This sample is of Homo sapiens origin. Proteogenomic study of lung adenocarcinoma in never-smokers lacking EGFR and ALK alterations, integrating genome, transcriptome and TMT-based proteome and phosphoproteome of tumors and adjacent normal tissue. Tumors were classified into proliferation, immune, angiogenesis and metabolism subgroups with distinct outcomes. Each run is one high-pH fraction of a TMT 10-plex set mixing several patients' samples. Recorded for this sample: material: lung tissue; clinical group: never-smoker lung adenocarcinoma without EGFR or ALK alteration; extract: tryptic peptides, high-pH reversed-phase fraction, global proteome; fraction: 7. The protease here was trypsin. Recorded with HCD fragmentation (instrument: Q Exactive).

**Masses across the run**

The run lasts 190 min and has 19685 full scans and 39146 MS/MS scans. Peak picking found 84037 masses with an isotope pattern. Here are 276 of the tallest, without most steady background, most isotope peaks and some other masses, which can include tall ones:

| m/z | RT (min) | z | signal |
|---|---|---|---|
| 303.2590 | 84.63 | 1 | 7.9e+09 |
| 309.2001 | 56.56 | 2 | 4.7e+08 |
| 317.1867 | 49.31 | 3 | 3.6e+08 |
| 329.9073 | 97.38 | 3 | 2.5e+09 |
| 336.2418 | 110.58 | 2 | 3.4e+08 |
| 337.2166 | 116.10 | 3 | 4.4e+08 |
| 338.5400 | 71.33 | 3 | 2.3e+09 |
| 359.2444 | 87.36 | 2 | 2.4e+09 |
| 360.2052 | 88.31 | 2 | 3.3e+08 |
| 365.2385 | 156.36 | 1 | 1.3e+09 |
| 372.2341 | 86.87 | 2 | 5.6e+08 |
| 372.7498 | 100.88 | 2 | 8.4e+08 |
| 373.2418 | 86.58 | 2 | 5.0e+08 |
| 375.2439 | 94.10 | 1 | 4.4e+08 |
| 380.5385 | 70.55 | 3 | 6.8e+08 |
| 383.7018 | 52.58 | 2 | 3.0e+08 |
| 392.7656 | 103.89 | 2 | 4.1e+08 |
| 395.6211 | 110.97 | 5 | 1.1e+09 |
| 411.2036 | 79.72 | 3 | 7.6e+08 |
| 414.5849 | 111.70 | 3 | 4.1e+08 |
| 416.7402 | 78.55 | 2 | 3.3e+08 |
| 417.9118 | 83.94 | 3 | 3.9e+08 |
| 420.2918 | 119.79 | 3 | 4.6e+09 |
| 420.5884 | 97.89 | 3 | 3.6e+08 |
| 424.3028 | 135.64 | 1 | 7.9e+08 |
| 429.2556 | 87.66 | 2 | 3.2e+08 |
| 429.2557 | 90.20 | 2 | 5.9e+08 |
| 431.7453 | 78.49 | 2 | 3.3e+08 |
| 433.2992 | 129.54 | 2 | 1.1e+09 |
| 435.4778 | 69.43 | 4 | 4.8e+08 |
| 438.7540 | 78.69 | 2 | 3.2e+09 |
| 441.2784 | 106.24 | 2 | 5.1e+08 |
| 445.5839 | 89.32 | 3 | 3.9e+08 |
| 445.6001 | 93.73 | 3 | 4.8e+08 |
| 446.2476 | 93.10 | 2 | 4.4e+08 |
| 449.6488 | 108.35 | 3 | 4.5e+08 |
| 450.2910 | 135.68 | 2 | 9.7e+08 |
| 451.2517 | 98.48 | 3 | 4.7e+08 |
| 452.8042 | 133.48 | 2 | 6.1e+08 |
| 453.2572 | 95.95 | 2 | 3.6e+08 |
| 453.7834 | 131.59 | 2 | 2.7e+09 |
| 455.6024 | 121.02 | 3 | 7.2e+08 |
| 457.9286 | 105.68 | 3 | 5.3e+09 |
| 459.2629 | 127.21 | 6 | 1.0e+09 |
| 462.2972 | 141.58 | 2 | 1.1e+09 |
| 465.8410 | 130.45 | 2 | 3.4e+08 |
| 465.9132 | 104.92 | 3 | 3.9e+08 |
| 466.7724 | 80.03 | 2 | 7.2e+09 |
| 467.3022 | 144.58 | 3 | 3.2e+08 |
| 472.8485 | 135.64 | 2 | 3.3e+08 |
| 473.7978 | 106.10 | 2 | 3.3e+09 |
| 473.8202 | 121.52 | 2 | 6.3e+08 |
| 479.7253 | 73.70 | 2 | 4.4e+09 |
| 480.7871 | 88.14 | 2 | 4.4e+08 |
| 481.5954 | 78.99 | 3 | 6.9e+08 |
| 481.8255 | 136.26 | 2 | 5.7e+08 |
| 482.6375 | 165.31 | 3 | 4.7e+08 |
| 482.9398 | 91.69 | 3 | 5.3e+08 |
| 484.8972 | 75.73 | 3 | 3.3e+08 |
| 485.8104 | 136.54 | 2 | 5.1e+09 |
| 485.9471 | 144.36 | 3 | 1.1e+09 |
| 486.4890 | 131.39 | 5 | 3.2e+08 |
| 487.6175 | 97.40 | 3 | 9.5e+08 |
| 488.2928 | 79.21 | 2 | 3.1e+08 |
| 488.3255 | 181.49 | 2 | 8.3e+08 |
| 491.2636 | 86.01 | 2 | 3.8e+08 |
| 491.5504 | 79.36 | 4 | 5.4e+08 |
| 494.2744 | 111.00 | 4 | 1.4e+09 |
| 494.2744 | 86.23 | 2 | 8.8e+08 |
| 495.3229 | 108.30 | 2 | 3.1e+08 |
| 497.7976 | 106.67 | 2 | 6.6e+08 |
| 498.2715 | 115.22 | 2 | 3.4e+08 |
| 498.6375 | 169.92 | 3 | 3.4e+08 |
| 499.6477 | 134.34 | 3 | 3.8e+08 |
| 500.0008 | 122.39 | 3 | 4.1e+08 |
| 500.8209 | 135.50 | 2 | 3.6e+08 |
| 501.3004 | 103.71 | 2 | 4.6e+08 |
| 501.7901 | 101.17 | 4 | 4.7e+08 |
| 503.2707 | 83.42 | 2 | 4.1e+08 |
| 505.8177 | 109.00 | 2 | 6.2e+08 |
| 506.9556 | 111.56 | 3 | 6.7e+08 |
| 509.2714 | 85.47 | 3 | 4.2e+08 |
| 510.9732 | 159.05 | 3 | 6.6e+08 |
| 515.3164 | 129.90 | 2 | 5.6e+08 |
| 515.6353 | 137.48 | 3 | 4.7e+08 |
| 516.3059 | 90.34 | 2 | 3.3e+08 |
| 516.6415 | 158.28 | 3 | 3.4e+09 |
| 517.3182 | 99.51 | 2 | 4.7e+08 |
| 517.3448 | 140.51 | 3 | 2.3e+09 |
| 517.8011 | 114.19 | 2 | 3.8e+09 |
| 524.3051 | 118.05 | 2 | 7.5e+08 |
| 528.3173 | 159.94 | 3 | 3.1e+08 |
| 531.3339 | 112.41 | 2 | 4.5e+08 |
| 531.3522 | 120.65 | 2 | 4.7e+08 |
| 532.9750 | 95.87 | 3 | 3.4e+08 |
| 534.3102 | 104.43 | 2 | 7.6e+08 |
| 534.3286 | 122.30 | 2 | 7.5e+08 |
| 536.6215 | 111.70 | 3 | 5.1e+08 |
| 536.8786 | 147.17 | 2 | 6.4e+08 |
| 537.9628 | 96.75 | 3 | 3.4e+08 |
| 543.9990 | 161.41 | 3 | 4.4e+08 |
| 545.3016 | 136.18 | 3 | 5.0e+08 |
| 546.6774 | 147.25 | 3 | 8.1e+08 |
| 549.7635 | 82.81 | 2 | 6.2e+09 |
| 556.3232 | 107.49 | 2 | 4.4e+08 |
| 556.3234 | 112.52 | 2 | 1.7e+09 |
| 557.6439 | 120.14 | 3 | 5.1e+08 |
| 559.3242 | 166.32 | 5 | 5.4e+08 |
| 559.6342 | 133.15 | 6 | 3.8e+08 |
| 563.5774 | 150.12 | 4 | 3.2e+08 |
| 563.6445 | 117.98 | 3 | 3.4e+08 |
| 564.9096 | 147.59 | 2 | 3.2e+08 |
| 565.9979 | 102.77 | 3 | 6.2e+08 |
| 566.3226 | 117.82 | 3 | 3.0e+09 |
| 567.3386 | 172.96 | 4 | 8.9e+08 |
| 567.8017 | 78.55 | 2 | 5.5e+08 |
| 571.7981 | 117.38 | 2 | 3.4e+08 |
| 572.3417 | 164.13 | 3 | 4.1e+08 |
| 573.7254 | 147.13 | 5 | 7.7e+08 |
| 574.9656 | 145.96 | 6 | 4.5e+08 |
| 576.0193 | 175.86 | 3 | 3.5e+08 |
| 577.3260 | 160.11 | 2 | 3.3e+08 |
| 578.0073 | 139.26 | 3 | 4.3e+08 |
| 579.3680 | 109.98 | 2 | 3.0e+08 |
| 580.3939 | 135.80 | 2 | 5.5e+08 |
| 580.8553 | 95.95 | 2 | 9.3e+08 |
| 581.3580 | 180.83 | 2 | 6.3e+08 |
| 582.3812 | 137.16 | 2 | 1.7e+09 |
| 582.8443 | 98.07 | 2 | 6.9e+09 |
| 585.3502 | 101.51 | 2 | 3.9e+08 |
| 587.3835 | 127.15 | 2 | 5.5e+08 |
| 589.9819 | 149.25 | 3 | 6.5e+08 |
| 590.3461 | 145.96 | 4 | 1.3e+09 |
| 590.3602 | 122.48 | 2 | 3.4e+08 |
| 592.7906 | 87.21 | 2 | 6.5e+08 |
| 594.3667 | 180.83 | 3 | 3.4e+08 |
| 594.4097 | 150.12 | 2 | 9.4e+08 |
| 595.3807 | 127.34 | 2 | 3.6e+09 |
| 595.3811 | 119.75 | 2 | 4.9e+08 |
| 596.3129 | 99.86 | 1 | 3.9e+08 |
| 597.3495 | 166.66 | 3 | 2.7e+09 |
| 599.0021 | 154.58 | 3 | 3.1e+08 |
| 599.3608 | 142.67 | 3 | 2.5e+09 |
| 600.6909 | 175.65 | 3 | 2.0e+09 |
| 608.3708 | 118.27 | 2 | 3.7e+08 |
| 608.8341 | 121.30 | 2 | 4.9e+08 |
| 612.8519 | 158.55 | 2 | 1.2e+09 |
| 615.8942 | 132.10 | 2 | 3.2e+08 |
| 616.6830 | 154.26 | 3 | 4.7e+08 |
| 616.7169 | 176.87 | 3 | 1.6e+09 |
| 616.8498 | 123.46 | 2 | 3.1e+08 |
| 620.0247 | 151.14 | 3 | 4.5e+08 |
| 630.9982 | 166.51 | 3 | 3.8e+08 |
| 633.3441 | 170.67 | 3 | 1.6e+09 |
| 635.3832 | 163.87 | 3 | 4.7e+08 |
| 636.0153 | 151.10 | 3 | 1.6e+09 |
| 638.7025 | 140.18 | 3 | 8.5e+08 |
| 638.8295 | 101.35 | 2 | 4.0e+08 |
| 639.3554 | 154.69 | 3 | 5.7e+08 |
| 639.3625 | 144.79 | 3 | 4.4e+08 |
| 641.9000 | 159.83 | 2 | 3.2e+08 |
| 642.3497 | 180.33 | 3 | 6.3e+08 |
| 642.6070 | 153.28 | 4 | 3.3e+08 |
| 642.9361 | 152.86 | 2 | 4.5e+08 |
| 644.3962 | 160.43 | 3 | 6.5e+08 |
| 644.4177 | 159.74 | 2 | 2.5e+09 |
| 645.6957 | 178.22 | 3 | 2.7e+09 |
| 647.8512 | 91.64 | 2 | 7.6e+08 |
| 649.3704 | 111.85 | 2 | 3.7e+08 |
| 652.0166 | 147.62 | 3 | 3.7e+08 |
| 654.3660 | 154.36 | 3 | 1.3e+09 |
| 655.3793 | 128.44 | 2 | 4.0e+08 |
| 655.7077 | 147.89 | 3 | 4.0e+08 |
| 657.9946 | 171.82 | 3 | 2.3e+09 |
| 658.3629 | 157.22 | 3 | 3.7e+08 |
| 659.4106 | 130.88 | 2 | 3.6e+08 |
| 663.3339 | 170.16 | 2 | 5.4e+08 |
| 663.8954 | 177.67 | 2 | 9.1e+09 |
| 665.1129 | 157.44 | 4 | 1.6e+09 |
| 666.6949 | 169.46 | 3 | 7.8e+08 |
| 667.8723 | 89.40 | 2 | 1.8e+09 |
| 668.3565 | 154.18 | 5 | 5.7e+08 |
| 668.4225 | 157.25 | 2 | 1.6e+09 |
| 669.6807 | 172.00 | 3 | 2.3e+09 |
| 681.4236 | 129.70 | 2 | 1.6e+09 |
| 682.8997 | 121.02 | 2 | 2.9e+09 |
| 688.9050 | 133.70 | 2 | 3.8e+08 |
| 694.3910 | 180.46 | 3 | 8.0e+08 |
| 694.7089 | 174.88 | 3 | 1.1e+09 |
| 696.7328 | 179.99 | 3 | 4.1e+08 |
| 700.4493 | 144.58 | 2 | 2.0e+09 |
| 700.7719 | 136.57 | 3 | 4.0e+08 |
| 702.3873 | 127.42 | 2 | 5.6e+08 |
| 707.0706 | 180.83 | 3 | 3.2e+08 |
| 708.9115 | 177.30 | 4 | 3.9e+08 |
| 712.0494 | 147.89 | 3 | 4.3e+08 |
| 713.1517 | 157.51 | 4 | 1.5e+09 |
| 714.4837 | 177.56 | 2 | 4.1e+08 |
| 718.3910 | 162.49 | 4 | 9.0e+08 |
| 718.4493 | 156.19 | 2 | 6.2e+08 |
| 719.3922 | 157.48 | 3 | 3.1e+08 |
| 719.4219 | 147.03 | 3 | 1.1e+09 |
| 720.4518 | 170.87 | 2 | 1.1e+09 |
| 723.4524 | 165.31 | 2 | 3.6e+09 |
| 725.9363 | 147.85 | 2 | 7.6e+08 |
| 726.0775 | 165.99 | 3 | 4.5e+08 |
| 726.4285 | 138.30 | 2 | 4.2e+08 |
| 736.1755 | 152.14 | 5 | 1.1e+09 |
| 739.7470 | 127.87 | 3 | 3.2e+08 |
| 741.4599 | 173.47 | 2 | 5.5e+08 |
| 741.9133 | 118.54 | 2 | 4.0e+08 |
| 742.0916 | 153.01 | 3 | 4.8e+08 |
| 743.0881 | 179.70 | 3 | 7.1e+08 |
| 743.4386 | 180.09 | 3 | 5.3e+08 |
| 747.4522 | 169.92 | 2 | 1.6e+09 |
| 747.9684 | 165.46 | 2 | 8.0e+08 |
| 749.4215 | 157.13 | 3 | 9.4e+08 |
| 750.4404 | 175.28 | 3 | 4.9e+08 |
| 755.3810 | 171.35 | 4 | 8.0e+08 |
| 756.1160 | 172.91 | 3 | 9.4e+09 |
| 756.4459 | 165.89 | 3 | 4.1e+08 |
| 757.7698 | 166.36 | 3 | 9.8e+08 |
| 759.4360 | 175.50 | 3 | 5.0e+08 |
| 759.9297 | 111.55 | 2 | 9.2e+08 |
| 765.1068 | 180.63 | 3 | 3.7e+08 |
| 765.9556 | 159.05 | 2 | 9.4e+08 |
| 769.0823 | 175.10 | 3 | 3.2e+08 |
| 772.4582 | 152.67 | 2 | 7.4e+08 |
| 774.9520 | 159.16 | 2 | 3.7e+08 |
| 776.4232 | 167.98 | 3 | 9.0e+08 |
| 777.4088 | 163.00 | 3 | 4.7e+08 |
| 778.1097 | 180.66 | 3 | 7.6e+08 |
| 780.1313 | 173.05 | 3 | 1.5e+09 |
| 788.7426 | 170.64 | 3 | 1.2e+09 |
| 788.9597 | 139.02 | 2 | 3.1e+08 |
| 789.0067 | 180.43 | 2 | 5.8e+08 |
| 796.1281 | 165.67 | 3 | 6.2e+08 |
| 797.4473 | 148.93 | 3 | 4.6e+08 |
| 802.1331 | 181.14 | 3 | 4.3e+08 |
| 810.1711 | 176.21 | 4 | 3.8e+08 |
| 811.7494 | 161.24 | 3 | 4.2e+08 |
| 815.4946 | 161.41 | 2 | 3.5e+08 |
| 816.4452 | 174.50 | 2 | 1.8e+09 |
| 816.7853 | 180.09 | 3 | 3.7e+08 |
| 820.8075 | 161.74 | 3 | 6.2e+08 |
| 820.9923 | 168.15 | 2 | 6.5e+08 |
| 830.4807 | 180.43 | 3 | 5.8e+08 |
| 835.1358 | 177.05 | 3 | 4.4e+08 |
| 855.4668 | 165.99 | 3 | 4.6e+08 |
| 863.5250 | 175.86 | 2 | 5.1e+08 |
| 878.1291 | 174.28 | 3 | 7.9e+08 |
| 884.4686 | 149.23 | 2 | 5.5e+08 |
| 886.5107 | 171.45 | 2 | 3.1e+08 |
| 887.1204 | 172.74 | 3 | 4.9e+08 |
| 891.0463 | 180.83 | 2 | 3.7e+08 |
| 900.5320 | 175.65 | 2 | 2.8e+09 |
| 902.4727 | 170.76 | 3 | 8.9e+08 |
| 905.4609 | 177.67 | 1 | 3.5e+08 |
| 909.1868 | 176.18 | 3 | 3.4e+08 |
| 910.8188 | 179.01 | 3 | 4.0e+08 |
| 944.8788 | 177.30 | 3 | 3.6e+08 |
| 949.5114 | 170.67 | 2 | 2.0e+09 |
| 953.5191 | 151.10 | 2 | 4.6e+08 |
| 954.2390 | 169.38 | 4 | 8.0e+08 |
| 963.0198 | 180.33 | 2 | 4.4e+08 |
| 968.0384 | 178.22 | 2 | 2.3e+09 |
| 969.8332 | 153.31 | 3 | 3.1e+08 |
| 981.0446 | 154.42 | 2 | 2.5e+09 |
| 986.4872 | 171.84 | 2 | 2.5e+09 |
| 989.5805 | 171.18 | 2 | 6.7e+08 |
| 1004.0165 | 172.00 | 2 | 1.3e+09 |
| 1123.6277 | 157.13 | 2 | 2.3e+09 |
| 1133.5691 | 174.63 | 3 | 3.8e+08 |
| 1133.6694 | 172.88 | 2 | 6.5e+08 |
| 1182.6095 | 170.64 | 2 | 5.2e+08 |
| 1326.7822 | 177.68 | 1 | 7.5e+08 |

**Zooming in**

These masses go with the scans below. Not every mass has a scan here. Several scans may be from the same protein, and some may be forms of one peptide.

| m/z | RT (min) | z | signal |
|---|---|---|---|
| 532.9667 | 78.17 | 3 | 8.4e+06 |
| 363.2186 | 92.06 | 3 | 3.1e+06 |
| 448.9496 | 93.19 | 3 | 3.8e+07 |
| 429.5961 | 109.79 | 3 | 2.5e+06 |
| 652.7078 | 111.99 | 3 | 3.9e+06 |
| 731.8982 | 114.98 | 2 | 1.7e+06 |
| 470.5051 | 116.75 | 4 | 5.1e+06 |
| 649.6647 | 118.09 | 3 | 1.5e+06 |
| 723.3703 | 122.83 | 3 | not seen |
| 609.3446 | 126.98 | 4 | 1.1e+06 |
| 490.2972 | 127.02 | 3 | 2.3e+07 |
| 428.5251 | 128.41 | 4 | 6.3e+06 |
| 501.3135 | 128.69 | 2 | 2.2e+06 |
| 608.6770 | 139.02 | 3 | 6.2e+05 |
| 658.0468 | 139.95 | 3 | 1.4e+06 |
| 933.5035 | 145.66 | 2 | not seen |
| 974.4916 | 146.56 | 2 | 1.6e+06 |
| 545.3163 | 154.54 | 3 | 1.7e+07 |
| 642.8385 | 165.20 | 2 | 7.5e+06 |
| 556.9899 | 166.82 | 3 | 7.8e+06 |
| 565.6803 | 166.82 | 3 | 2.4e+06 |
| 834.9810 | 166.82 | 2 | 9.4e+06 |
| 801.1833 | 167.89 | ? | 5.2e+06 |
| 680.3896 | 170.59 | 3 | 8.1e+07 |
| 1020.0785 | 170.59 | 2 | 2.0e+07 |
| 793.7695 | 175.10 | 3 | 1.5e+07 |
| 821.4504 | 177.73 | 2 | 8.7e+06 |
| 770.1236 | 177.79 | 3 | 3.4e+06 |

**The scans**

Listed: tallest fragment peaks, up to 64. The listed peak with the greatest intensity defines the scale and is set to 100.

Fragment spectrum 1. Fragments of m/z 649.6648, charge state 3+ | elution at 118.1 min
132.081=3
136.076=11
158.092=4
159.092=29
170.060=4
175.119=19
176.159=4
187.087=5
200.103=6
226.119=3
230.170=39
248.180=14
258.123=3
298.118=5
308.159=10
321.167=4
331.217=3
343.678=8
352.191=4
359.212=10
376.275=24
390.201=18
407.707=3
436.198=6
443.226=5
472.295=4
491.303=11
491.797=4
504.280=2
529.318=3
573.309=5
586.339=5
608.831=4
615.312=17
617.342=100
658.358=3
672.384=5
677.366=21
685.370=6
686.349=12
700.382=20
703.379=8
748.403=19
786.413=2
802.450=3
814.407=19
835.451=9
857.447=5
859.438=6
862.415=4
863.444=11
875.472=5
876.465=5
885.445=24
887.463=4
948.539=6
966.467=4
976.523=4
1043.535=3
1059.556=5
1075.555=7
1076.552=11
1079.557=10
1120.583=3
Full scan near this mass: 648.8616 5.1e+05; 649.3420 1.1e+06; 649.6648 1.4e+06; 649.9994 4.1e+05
Suggested sequence: (tmt)-C(cam)PQAQAWQAGEDK(tmt) 99%
Interpreted peaks:
- y1, 376.275
- y2, 491.303
- y4, 677.366
- y5, 748.403
- y6, 876.465
- b1, 390.201
- b3, 615.312
- b4, 686.349
- b5, 814.407
- b6, 885.445
- y6-NH3, 859.438
- a4, 658.358
- a5, 786.413
- a6, 857.447
- W immonium, 159.092
- cleaved tag, 230.170

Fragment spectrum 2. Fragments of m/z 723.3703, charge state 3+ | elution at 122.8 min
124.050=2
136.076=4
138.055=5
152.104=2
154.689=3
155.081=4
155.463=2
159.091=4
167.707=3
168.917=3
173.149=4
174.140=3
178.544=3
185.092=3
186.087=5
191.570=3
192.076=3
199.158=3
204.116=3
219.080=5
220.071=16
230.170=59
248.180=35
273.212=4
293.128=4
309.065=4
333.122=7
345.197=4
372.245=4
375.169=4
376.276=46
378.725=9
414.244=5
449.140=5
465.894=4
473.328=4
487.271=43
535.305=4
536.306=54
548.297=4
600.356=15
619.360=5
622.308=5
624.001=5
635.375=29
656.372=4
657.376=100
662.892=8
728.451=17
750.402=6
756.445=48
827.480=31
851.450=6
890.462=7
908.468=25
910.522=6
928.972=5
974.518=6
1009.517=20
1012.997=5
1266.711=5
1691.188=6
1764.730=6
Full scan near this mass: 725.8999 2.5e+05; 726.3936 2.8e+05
Suggested sequence: (tmt)-AADIGVAM(ox)GQTGTDVC(cam)K(tmt) 90%
Interpreted peaks:
- y1, 376.276
- y2, 536.306
- y3, 635.375
- y4, 750.402
- y5, 851.450
- y6, 908.468
- y7, 1009.517
- b2, 372.245
- b3, 487.271
- b4, 600.356
- b5, 657.376
- b6, 756.445
- b7, 827.480
- b8, 974.518
- y6-H2O, 890.462
- b8-CH4SO, 910.522
- a1, 273.212
- a6, 728.451
- int GQ, 186.087
- int AM(ox), 219.080
- int M(ox)GQ, 333.122
- int GVAM(ox), 375.169
- cleaved tag, 230.170

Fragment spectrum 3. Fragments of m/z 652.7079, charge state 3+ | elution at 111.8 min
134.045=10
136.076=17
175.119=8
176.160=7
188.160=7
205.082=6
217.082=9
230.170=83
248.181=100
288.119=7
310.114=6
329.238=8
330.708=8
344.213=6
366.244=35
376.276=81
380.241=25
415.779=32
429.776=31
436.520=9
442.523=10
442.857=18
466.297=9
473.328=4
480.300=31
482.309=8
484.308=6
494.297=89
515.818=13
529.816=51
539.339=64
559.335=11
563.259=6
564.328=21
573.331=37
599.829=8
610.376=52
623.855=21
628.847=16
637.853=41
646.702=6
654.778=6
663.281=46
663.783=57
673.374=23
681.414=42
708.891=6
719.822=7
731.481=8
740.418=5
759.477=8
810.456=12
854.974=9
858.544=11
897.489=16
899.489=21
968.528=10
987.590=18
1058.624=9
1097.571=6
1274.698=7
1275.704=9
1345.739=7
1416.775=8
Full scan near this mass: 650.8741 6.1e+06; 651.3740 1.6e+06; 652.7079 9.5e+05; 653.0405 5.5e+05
Suggested sequence: none found

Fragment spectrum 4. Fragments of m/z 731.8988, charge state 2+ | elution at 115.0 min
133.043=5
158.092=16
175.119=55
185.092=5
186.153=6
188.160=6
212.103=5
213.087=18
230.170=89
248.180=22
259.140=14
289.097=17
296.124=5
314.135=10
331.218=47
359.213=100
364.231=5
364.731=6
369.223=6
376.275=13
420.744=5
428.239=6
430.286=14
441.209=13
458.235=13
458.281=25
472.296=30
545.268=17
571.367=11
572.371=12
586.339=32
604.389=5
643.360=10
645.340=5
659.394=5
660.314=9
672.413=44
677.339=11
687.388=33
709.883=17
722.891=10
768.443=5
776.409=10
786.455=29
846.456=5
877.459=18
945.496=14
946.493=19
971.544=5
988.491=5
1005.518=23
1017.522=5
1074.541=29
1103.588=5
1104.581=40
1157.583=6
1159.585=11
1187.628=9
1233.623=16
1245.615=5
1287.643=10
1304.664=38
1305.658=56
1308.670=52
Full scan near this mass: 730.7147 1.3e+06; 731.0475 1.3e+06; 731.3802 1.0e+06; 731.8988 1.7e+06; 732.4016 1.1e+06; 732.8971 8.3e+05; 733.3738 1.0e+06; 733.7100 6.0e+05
Suggested sequence: (tmt)-EVQTVC(cam)AGLTR 99%
Interpreted peaks:
- y1, 175.119
- y6, 677.339
- y7, 776.409
- y8, 877.459
- y9, 1005.518
- y10, 1104.581
- b1, 359.213
- b2, 458.281
- b3, 586.339
- b4, 687.388
- b5, 786.455
- b6, 946.493
- b7, 1017.522
- b8, 1074.541
- b9, 1187.628
- y1-NH3, 158.092
- y2-NH3, 259.140
- y6-NH3, 660.314
- y9-NH3, 988.491
- b5-H2O, 768.443
- a1, 331.218
- a2, 430.286
- a4, 659.394
- parent-H2O++, 722.891
- int C(cam)AG, 289.097
- C(cam) immonium, 133.043
- cleaved tag, 230.170

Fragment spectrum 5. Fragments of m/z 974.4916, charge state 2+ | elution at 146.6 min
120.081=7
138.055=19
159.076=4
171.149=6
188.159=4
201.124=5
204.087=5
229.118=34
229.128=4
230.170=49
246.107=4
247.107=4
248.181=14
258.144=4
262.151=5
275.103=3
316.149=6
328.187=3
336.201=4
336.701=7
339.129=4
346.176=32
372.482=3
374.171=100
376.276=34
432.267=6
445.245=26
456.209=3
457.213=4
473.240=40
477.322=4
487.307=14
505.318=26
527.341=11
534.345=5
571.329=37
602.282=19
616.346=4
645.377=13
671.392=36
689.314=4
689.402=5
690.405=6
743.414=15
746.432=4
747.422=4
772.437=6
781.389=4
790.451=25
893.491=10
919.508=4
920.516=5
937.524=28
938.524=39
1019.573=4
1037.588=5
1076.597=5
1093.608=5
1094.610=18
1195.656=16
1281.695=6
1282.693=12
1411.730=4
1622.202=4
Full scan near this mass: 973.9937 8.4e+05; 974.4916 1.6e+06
Suggested sequence: unassigned

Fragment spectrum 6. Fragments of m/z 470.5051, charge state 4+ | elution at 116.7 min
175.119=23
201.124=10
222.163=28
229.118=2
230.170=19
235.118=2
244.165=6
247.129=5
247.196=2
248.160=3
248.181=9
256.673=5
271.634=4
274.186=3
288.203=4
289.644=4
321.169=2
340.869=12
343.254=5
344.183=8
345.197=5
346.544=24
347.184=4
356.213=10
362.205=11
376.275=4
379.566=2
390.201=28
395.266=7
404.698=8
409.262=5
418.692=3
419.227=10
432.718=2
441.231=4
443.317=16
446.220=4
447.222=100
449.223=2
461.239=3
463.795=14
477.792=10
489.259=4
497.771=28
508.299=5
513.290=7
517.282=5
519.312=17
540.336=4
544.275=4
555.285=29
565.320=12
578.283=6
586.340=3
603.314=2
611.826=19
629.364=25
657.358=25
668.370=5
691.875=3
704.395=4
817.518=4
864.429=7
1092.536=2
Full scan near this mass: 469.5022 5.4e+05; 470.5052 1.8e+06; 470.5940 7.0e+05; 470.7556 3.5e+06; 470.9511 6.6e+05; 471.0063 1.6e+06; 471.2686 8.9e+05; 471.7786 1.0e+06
Suggested sequence: (tmt)-C(cam)GPLIDLC(cam)RGPHVR 99%
Interpreted peaks:
- y1, 175.119
- y2, 274.186
- y4, 508.299
- y5, 565.320
- y7++, 441.231
- y8++, 497.771
- y9++, 555.285
- y10++, 611.826
- y11++, 668.370
- b1, 390.201
- b2, 447.222
- b3, 544.275
- b4, 657.358
- y6-NH3, 704.395
- y7-NH3, 864.429
- y7-NH3++, 432.718
- y8-NH3++, 489.259
- y9-NH3, 1092.536
- y10-NH3++, 603.314
- a1, 362.205
- a2, 419.227
- a4, 629.364
- int ID-CO, 201.124
- int ID, 229.118
- int PH, 235.118
- cleaved tag, 230.170

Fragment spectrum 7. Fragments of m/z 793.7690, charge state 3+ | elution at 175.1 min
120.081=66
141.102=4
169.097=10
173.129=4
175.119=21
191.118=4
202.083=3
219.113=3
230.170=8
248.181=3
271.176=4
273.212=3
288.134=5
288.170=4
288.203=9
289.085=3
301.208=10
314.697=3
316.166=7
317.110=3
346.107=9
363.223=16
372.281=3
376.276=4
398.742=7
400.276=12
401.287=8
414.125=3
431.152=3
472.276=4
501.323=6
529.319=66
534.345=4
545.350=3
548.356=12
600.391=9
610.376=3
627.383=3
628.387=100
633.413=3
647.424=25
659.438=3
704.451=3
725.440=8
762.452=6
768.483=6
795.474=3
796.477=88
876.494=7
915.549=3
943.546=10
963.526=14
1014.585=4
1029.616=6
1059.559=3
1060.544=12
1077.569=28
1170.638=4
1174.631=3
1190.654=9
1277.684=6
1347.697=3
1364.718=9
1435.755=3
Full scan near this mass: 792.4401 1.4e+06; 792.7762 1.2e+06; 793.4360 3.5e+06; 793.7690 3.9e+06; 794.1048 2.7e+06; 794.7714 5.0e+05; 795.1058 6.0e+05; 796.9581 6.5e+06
Suggested sequence: (tmt)-AVEVPAFASSLNSNDVFLLR selected as M+1 99%
Interpreted peaks:
- y1, 175.119
- y2, 288.203
- y3, 401.287
- y4, 548.356
- y5, 647.424
- y6, 762.452
- y7, 876.494
- y8, 963.526
- y9, 1077.569
- y10, 1190.654
- y11, 1277.684
- y12, 1364.718
- y13, 1435.755
- b1, 301.208
- b2, 400.276
- b3, 529.319
- b4, 628.387
- b5, 725.440
- b6, 796.477
- b7, 943.546
- b8, 1014.585
- y2-NH3, 271.176
- y9-H2O, 1059.559
- y9-NH3, 1060.544
- y12-NH3, 1347.697
- b4-H2O, 610.376
- b10-H2O, 1170.638
- a1, 273.212
- a2, 372.281
- a3, 501.323
- a4, 600.391
- a6, 768.483
- a7, 915.549
- int PA-CO, 141.102
- int PA, 169.097
- int AF-CO, 191.118
- int NS, 202.083
- int AF, 219.113
- int PAF, 316.166
- int SND, 317.110
- int NSND, 431.152
- F immonium, 120.081
- cleaved tag, 230.170

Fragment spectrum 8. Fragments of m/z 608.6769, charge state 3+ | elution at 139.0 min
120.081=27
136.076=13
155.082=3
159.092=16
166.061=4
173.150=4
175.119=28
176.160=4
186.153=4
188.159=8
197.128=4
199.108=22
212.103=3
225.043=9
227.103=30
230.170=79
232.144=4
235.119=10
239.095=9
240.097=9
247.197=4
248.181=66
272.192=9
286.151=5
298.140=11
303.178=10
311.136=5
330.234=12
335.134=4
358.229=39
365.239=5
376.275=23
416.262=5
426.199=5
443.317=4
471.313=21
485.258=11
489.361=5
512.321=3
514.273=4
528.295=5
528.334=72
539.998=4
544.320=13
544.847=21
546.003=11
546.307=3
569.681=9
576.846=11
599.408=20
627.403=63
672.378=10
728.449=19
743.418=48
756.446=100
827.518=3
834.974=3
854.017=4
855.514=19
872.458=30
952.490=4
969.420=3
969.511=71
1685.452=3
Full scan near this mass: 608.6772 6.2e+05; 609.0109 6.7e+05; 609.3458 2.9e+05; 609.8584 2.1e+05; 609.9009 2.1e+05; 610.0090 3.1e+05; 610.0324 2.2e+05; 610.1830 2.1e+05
Suggested sequence: (tmt)-QLGVEVPEAQQLQR 99%
Interpreted peaks:
- y1, 175.119
- y2, 303.178
- y3, 416.262
- y4, 544.320
- y5, 672.378
- y6, 743.418
- y7, 872.458
- y8, 969.511
- y8++, 485.258
- b1, 358.229
- b2, 471.313
- b3, 528.334
- b4, 627.403
- b5, 756.446
- b6, 855.514
- y2-NH3, 286.151
- y8-NH3, 952.490
- a1, 330.234
- a2, 443.317
- a4, 599.408
- a5, 728.449
- a6, 827.518
- int VP, 197.128
- int PE-CO, 199.108
- int PE, 227.103
- int PEA, 298.140
- int PEAQ, 426.199
- cleaved tag, 230.170

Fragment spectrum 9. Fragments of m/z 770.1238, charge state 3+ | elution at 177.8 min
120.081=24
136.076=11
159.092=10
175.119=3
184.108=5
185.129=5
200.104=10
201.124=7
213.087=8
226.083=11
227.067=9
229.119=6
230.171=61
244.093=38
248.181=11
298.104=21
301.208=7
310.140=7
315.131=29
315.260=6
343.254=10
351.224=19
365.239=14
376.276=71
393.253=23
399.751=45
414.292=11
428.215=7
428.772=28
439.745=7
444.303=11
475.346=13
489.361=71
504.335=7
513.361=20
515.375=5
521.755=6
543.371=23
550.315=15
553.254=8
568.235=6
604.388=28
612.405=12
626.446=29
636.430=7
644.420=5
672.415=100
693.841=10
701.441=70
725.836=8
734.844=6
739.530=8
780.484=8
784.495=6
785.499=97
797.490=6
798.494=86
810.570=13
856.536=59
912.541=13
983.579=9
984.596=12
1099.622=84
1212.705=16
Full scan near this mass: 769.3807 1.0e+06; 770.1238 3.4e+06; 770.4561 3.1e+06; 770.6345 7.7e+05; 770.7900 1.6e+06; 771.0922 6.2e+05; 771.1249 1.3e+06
Suggested sequence: (tmt)-LTVELAQDLLANPPDLK(tmt) 99%
Interpreted peaks:
- y1, 376.276
- y2, 489.361
- y3, 604.388
- y4, 701.441
- y4++, 351.224
- y5, 798.494
- y5++, 399.751
- y6, 912.541
- y7, 983.579
- b1, 343.254
- b2, 444.303
- b3, 543.371
- b4, 672.415
- b5, 785.499
- b6, 856.536
- b7, 984.596
- b8, 1099.622
- b9, 1212.705
- y5-H2O, 780.484
- a1, 315.260
- a3, 515.375
- a4, 644.420
- int LA, 185.129
- int AQ, 200.104
- int TV, 201.124
- int PD, 213.087
- int VE, 229.119
- int QD, 244.093
- int PPD, 310.140
- int AQD, 315.131
- int LAQD, 428.215
- cleaved tag, 230.171

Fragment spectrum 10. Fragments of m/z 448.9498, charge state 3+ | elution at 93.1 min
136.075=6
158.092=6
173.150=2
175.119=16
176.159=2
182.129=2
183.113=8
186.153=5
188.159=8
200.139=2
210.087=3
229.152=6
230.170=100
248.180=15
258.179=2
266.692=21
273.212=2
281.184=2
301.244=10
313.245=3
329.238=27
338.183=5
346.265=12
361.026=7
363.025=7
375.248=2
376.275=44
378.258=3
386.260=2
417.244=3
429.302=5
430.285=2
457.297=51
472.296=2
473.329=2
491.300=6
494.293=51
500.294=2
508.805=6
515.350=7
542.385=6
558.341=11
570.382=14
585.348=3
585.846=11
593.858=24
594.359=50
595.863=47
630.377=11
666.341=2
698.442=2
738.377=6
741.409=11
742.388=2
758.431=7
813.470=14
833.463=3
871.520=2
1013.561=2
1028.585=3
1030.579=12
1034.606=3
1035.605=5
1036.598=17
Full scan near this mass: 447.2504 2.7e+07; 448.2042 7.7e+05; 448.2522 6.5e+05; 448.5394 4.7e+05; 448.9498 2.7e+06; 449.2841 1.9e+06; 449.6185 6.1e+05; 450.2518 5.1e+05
Suggested sequence: (tmt)-VQLQDRK(tmt) 99%
Interpreted peaks:
- y1, 376.275
- y2++, 266.692
- y6++, 508.805
- b1, 329.238
- b2, 457.297
- b3, 570.382
- b4, 698.442
- b5, 813.470
- y2-NH3, 515.350
- y2-NH3++, 258.179
- y3-NH3, 630.377
- y4-NH3, 758.431
- y5-NH3, 871.520
- y6-NH3++, 500.294
- a1, 301.244
- a2, 429.302
- a3, 542.385
- cleaved tag, 230.170

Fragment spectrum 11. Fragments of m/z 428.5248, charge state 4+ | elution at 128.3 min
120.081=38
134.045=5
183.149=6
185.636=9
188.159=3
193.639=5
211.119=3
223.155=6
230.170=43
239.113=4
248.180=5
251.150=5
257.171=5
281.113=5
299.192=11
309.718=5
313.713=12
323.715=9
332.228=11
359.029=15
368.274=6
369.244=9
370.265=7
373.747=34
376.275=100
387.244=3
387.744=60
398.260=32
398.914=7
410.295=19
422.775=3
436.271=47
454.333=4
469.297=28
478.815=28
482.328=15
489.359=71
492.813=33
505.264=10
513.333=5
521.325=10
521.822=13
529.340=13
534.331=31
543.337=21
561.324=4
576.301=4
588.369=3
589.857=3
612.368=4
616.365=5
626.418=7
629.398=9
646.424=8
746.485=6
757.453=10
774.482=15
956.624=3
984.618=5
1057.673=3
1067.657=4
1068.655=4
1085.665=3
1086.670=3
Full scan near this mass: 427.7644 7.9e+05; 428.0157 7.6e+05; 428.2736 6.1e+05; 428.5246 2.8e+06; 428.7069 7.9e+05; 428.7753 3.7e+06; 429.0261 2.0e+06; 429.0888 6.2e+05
Suggested sequence: (tmt)-RLFQPLTHLK(tmt) 99%
Interpreted peaks:
- y1, 376.275
- y2, 489.359
- y3, 626.418
- y3++, 313.713
- b1++, 193.639
- b3, 646.424
- b3++, 323.715
- b4, 774.482
- b4++, 387.744
- b5++, 436.271
- b6, 984.618
- b6++, 492.813
- b7, 1085.665
- b7++, 543.337
- b2-NH3, 482.328
- b3-NH3, 629.398
- b4-NH3, 757.453
- b7-H2O, 1067.657
- b7-H2O++, 534.331
- a4, 746.485
- a6, 956.624
- a7, 1057.673
- int TH-CO, 211.119
- int HL-CO, 223.155
- int TH, 239.113
- int HL, 251.150
- F immonium, 120.081
- cleaved tag, 230.170
- b7-H2O isotope, 1068.655
- b7 isotope, 1086.670

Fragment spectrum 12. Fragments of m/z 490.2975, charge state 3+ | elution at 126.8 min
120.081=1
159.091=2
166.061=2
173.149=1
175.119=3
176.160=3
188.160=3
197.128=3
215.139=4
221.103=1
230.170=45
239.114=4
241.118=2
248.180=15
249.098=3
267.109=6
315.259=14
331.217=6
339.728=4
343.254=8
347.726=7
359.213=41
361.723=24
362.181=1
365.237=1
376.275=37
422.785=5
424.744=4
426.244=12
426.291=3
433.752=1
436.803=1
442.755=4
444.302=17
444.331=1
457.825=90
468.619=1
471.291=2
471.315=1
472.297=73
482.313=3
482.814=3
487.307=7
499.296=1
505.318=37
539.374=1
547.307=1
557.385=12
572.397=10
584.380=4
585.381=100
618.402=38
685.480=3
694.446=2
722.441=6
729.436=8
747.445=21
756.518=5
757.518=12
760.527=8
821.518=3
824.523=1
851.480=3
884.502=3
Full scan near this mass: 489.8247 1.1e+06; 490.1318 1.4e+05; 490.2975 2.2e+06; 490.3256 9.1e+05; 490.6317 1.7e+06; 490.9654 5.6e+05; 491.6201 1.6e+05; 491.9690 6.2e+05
Suggested sequence: (tmt)-EIIHELEK(tmt) 99%
Interpreted peaks:
- y1, 376.275
- y2, 505.318
- y3, 618.402
- y4, 747.445
- y5, 884.502
- y5++, 442.755
- y6++, 499.296
- b1, 359.213
- b2, 472.297
- b3, 585.381
- b4, 722.441
- b4++, 361.723
- b5, 851.480
- b5++, 426.244
- b7++, 547.307
- y2-H2O, 487.307
- y4-H2O, 729.436
- y5-H2O++, 433.752
- a1, 331.217
- a2, 444.302
- a3, 557.385
- a4, 694.446
- int HE-CO, 239.114
- int HE-H2O, 249.098
- int HE, 267.109
- cleaved tag, 230.170

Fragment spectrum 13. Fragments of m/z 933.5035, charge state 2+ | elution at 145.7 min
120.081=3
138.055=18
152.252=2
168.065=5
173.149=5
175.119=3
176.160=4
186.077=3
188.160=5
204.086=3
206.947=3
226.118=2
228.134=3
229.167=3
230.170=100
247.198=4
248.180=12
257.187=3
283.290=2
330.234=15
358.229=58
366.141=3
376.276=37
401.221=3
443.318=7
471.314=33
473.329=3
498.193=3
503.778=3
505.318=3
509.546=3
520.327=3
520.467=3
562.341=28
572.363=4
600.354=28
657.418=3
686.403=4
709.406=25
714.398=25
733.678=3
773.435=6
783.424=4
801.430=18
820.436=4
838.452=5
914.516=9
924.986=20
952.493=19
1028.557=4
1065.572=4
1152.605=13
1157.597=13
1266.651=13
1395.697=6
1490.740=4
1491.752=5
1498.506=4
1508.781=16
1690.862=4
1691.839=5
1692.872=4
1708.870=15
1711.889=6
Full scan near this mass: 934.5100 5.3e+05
Suggested sequence: (tmt)-QLENSLNEFGEK(tmt) 99%
Interpreted peaks:
- y1, 376.276
- y2, 505.318
- y3, 562.341
- y4, 709.406
- y5, 838.452
- y6, 952.493
- y7, 1065.572
- y8, 1152.605
- y9, 1266.651
- y10, 1395.697
- y11, 1508.781
- b1, 358.229
- b2, 471.314
- b3, 600.354
- b4, 714.398
- b5, 801.430
- b6, 914.516
- b7, 1028.557
- b8, 1157.597
- b11, 1490.740
- y5-H2O, 820.436
- y11-NH3, 1491.752
- b5-H2O, 783.424
- a1, 330.234
- a2, 443.318
- a3, 572.363
- a4, 686.403
- a5, 773.435
- parent-NH3++, 924.986
- int LN, 228.134
- F immonium, 120.081
- cleaved tag, 230.170

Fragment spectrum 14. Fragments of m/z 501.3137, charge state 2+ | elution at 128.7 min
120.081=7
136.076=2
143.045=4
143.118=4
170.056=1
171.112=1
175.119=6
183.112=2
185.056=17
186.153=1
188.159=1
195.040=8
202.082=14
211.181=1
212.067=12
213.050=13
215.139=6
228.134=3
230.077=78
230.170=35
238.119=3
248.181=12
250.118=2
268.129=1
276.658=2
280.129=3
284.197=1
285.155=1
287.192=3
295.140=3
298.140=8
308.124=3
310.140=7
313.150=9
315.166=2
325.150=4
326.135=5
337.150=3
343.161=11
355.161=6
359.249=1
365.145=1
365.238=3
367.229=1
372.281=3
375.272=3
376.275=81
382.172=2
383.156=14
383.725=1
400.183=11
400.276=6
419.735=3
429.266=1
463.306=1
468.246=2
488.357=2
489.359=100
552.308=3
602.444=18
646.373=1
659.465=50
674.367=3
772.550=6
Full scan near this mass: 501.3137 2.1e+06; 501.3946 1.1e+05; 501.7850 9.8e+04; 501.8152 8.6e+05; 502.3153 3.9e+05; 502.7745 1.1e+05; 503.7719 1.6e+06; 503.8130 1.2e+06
Suggested sequence: DNLGIIK(tmt) 98%
Interpreted peaks:
- y1, 376.275
- y2, 489.359
- y3, 602.444
- y4, 659.465
- y5, 772.550
- b2, 230.077
- b3, 343.161
- b4, 400.183
- y1-NH3, 359.249
- b2-H2O, 212.067
- b2-NH3, 213.050
- b3-H2O, 325.150
- b3-NH3, 326.135
- b4-H2O, 382.172
- b4-NH3, 383.156
- a2, 202.082
- a3, 315.166
- int LG-CO, 143.118
- int LG, 171.112
- int NL, 228.134
- int LGI, 284.197
- int NLG, 285.155
- cleaved tag, 230.170

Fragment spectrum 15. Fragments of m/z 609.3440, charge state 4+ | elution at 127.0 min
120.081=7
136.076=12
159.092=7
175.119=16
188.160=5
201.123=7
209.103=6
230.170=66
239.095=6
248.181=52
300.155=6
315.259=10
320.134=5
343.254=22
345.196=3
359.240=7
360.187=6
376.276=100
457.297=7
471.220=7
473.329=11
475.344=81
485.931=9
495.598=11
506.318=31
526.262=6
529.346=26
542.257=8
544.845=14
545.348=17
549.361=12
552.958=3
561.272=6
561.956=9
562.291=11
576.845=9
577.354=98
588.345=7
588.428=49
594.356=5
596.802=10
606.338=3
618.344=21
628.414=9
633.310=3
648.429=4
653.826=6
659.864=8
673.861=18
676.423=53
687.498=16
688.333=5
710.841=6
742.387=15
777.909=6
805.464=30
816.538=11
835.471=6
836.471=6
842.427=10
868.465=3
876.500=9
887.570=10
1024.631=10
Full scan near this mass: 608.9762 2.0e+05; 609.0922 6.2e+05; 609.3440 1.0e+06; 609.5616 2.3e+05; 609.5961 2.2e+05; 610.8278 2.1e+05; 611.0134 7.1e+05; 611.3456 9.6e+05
Suggested sequence: (tmt)-IYAVEASTM(ox)AQHAEVLVK(tmt) 90%
Interpreted peaks:
- y1, 376.276
- y2, 475.344
- y3, 588.428
- y4, 687.498
- y5, 816.538
- y6, 887.570
- y7, 1024.631
- y8++, 576.845
- b1, 343.254
- b2, 506.318
- b3, 577.354
- b4, 676.423
- b5, 805.464
- b6, 876.500
- a1, 315.259
- a3, 549.361
- a4, 648.429
- int HA, 209.103
- int AVE, 300.155
- Y immonium, 136.076
- cleaved tag, 230.170

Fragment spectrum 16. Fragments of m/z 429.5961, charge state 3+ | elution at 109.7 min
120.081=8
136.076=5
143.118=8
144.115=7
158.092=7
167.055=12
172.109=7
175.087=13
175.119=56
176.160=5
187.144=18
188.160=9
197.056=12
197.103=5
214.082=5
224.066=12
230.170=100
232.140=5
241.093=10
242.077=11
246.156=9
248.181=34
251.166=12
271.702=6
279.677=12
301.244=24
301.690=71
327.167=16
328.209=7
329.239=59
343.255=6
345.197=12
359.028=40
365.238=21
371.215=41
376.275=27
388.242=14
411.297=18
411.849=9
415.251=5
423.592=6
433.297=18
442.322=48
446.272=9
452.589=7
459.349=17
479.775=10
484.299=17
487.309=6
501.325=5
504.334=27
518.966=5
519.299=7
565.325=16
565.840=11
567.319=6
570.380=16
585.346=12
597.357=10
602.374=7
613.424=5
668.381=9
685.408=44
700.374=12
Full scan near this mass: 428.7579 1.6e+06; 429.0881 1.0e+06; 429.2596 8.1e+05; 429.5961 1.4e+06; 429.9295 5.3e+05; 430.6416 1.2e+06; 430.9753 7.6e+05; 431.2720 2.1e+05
Suggested sequence: (tmt)-VLQDTLGRR 99%
Interpreted peaks:
- y1, 175.119
- y3, 388.242
- y4, 501.325
- y4++, 251.166
- y5, 602.374
- y5++, 301.690
- y8++, 479.775
- b1, 329.239
- b2, 442.322
- b3, 570.380
- b4, 685.408
- y1-NH3, 158.092
- y3-NH3, 371.215
- y4-NH3, 484.299
- y5-NH3, 585.346
- y6-NH3, 700.374
- b4-NH3, 668.381
- a1, 301.244
- parent-H2O+++, 423.592
- cleaved tag, 230.170

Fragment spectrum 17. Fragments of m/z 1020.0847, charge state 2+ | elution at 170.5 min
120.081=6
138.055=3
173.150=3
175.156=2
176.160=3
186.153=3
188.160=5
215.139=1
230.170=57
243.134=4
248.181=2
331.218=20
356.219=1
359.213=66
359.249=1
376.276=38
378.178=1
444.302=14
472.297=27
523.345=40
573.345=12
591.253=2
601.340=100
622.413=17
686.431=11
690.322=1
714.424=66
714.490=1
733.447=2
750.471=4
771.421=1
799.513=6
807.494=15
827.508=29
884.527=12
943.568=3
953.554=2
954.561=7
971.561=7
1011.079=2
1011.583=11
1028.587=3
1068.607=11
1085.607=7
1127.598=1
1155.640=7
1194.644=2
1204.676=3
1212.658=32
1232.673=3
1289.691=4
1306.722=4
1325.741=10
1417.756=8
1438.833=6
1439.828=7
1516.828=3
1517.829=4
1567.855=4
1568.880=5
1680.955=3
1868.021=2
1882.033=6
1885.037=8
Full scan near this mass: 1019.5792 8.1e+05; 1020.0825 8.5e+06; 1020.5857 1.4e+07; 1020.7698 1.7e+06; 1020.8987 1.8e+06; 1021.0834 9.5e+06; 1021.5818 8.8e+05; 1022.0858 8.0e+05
Suggested sequence: (tmt)-EIELIGSGGFGQVFK(tmt) 99%
Interpreted peaks:
- y1, 376.276
- y2, 523.345
- y3, 622.413
- y4, 750.471
- y5, 807.494
- y6, 954.561
- y7, 1011.583
- y8, 1068.607
- y9, 1155.640
- y10, 1212.658
- y11, 1325.741
- y12, 1438.833
- y13, 1567.855
- y14, 1680.955
- b1, 359.213
- b2, 472.297
- b3, 601.340
- b4, 714.424
- b5, 827.508
- b6, 884.527
- b7, 971.561
- b8, 1028.587
- b9, 1085.607
- b10, 1232.673
- b11, 1289.691
- b12, 1417.756
- b13, 1516.828
- y1-NH3, 359.249
- y4-NH3, 733.447
- y10-H2O, 1194.644
- b7-H2O, 953.554
- a1, 331.218
- a2, 444.302
- a3, 573.345
- a4, 686.431
- a5, 799.513
- a7, 943.568
- a10, 1204.676
- parent-H2O++, 1011.079
- int IE-CO, 215.139
- int IE, 243.134
- int IEL, 356.219
- F immonium, 120.081
- cleaved tag, 230.170
- y12 isotope, 1439.828
- b13 isotope, 1517.829

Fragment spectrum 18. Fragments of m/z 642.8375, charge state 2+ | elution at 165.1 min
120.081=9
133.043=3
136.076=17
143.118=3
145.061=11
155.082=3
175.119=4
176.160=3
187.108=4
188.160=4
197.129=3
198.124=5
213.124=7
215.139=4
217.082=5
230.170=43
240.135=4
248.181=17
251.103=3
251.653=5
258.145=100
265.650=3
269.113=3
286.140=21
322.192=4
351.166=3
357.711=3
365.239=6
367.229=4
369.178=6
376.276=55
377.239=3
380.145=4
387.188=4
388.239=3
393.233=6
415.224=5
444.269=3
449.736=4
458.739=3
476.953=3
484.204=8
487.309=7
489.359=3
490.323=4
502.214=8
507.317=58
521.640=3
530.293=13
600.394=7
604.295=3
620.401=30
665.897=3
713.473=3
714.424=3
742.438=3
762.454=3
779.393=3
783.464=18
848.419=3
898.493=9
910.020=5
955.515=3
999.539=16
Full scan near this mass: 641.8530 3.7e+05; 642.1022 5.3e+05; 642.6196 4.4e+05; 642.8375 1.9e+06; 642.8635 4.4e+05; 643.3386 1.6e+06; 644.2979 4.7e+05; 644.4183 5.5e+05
Suggested sequence: none found

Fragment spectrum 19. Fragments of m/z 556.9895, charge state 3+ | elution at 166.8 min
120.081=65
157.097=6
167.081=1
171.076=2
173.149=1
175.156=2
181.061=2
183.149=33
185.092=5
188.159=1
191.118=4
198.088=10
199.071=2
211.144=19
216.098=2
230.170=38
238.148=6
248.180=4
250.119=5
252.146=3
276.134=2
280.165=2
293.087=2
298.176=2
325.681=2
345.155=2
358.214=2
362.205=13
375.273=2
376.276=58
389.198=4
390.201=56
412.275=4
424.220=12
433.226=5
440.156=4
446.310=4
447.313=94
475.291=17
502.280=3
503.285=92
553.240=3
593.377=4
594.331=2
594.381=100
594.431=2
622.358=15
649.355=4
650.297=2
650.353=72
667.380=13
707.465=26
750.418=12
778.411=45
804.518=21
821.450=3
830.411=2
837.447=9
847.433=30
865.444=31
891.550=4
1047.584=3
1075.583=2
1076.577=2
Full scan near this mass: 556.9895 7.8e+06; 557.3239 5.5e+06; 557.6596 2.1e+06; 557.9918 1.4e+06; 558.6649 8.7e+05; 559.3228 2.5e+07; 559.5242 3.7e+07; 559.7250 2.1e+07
Suggested sequence: (tmt)-C(cam)LFQSPLFAK(tmt) 99%
Interpreted peaks:
- y1, 376.276
- y2, 447.313
- y3, 594.381
- y4, 707.465
- y5, 804.518
- y6, 891.550
- b1, 390.201
- b2, 503.285
- b3, 650.353
- b4, 778.411
- b5, 865.444
- b7, 1075.583
- b5-H2O, 847.433
- a1, 362.205
- a2, 475.291
- a3, 622.358
- a4, 750.418
- a5, 837.447
- a7, 1047.584
- int SP-CO, 157.097
- int SP-H2O, 167.081
- int PL-CO, 183.149
- int SP, 185.092
- int QS-H2O, 198.088
- int PL, 211.144
- int QS, 216.098
- int FQ, 276.134
- int SPL-H2O, 280.165
- int SPL, 298.176
- int PLF, 358.214
- F immonium, 120.081
- cleaved tag, 230.170
- b7 isotope, 1076.577

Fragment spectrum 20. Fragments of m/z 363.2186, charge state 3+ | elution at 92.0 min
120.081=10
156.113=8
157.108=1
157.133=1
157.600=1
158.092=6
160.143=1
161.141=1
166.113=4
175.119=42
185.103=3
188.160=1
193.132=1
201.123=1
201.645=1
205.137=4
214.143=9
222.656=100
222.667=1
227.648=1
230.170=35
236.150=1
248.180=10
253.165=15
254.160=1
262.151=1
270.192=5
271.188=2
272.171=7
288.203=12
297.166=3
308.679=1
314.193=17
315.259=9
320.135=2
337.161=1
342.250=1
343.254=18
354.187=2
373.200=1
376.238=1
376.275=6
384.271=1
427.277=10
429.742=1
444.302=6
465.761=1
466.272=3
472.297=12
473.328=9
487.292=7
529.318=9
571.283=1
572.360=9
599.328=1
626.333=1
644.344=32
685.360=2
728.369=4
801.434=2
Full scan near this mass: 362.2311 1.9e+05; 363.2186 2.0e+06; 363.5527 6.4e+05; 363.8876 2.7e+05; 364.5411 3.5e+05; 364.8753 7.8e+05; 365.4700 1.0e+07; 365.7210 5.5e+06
Suggested sequence: (tmt)-LEGDLRR 99%
Interpreted peaks:
- y1, 175.119
- y2++, 166.113
- y3, 444.302
- y3++, 222.656
- y5++, 308.679
- y6++, 373.200
- b1, 343.254
- b2, 472.297
- b3, 529.318
- b4, 644.344
- y1-H2O, 157.108
- y1-NH3, 158.092
- y2-NH3, 314.193
- y2-NH3++, 157.600
- y3-NH3, 427.277
- y3-NH3++, 214.143
- y5-NH3, 599.328
- y6-NH3, 728.369
- b4-H2O, 626.333
- a1, 315.259
- int LR, 270.192
- cleaved tag, 230.170

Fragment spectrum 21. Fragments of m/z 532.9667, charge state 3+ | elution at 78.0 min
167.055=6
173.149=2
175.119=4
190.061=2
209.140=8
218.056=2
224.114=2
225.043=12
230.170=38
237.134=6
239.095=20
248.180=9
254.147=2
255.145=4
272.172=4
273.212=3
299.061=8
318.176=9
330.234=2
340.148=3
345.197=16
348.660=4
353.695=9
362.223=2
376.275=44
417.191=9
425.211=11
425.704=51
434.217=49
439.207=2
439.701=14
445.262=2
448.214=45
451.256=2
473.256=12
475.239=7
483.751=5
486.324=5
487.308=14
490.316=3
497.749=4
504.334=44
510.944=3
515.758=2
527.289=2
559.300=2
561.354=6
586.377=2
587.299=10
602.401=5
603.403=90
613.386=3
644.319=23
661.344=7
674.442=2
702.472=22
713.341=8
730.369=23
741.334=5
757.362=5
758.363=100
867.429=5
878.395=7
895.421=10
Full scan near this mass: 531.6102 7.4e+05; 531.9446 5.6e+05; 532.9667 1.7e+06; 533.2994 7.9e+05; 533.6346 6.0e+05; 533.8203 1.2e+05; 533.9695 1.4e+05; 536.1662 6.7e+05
Suggested sequence: (tmt)-DQNGNHVVQK(tmt) 99%
Interpreted peaks:
- y1, 376.275
- y2, 504.334
- y3, 603.403
- y4, 702.472
- b1, 345.197
- b2, 473.256
- b3, 587.299
- b4, 644.319
- b5, 758.363
- b6, 895.421
- b6++, 448.214
- b7++, 497.749
- y2-H2O, 486.324
- y2-NH3, 487.308
- y3-NH3, 586.377
- b5-NH3, 741.334
- b6-NH3, 878.395
- b6-H2O++, 439.207
- b6-NH3++, 439.701
- a2, 445.262
- a3, 559.300
- a5, 730.369
- a6, 867.429
- parent-NH3+++, 527.289
- int HV-CO, 209.140
- int HV, 237.134
- cleaved tag, 230.170

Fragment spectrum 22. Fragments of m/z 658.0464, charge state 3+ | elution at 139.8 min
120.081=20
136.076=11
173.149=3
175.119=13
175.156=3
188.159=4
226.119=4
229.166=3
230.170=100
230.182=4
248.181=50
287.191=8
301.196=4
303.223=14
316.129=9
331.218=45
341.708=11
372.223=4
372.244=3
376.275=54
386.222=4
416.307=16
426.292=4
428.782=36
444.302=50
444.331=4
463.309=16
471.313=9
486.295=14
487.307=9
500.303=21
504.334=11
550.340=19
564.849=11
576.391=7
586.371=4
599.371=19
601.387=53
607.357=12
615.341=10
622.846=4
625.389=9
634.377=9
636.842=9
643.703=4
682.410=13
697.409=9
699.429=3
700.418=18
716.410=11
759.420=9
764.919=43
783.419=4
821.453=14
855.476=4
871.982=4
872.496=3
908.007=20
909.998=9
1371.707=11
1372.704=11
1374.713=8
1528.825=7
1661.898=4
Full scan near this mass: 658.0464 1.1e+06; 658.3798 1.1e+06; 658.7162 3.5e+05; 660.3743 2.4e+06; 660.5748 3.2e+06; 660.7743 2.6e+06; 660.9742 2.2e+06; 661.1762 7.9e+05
Suggested sequence: unassigned

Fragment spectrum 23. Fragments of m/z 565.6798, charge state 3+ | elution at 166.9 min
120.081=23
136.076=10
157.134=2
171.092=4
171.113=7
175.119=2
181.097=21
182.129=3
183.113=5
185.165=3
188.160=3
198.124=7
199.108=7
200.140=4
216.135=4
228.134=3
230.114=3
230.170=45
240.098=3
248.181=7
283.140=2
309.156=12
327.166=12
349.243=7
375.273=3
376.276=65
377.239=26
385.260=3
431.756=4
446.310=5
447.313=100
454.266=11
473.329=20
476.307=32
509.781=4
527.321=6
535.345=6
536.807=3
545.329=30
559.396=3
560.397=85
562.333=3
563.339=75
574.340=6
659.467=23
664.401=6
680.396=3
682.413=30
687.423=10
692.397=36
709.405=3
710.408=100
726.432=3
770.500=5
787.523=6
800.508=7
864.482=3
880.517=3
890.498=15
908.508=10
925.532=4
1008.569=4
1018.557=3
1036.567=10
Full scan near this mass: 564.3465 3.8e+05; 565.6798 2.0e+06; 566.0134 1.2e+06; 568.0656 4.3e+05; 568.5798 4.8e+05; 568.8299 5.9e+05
Suggested sequence: (tmt)-FVSFPTQVLAK(tmt) 99%
Interpreted peaks:
- y1, 376.276
- y2, 447.313
- y3, 560.397
- y4, 659.467
- y5, 787.523
- b1, 377.239
- b2, 476.307
- b3, 563.339
- b4, 710.408
- b6, 908.508
- b7, 1036.567
- y5-NH3, 770.500
- b3-H2O, 545.329
- b4-H2O, 692.397
- b6-H2O, 890.498
- b7-H2O, 1018.557
- a1, 349.243
- a3, 535.345
- a4, 682.413
- a6, 880.517
- a7, 1008.569
- int PT-CO, 171.113
- int PT-H2O, 181.097
- int PT, 199.108
- int QV-CO, 200.140
- int QV, 228.134
- int TQ, 230.114
- int PTQ-H2O, 309.156
- int PTQ, 327.166
- F immonium, 120.081
- cleaved tag, 230.170

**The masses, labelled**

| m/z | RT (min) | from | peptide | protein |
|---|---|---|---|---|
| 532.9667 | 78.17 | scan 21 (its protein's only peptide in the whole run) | (tmt)-DQNGNHVVQK(tmt) | PUM1 (or a close relative) (rests on one peptide) |
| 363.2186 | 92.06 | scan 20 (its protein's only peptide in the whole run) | (tmt)-LEGDLRR | GPATCH11 (rests on one peptide) |
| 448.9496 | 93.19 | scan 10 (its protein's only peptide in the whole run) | (tmt)-VQLQDRK(tmt) | TXNRD2 (rests on one peptide) |
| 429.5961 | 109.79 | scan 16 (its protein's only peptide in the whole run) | (tmt)-VLQDTLGRR | AVIL (rests on one peptide) |
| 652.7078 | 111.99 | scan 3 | unknown | - |
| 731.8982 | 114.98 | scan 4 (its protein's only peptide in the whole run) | (tmt)-EVQTVC(cam)AGLTR | RSBN1 (rests on one peptide) |
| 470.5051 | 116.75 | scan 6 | (tmt)-C(cam)GPLIDLC(cam)RGPHVR | TARS1 |
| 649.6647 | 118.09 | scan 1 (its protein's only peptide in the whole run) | (tmt)-C(cam)PQAQAWQAGEDK(tmt) | SHROOM3 (rests on one peptide) |
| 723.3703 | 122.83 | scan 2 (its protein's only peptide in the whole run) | (tmt)-AADIGVAM(ox)GQTGTDVC(cam)K(tmt) | ATP2C1 (rests on one peptide) |
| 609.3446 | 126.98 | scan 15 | (tmt)-IYAVEASTM(ox)AQHAEVLVK(tmt) | CARM1 |
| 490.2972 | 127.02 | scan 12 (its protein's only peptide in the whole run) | (tmt)-EIIHELEK(tmt) | BAIAP2L1 (rests on one peptide) |
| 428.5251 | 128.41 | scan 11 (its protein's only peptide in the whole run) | (tmt)-RLFQPLTHLK(tmt) | CPN2 (rests on one peptide) |
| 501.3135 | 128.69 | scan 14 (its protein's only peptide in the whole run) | DNLGIIK(tmt) | GK3 (or a close relative) (rests on one peptide) |
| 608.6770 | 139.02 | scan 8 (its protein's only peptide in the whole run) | (tmt)-QLGVEVPEAQQLQR | KDM5C (rests on one peptide) |
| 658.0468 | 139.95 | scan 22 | unknown | - |
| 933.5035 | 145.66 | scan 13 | (tmt)-QLENSLNEFGEK(tmt) | TARS1 |
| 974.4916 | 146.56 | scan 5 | unknown | - |
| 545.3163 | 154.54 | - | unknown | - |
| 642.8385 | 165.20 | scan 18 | unknown | - |
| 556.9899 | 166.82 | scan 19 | (tmt)-C(cam)LFQSPLFAK(tmt) | CARM1 |
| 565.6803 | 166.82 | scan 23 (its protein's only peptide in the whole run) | (tmt)-FVSFPTQVLAK(tmt) | SLC35B2 (rests on one peptide) |
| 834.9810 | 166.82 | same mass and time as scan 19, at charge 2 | (tmt)-C(cam)LFQSPLFAK(tmt) | CARM1 |
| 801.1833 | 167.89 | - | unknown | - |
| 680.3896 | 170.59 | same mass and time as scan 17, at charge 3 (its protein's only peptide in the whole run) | (tmt)-EIELIGSGGFGQVFK(tmt) | EIF2AK2 (rests on one peptide) |
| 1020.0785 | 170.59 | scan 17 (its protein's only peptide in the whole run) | (tmt)-EIELIGSGGFGQVFK(tmt) | EIF2AK2 (rests on one peptide) |
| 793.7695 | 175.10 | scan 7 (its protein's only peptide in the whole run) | (tmt)-AVEVPAFASSLNSNDVFLLR selected as M+1 | AVIL (rests on one peptide) |
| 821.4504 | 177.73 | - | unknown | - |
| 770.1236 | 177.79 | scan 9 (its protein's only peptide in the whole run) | (tmt)-LTVELAQDLLANPPDLK(tmt) | ZSWIM8 (rests on one peptide) |

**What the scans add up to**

- Scans 6 and 13: 2 peptides of Threonine--tRNA ligase 1, cytoplasmic (TARS1, P26639). These scans cover residues 254-267 and 518-529 of its 723 residues.
- Scans 7 and 16: 2 peptides of Advillin (AVIL, O75366). These scans cover residues 222-230 and 527-546 of its 819 residues.
- Scans 15 and 19: 2 peptides of Histone-arginine methyltransferase CARM1 (CARM1, Q86X55). These scans cover residues 210-227 and 420-429 of its 608 residues.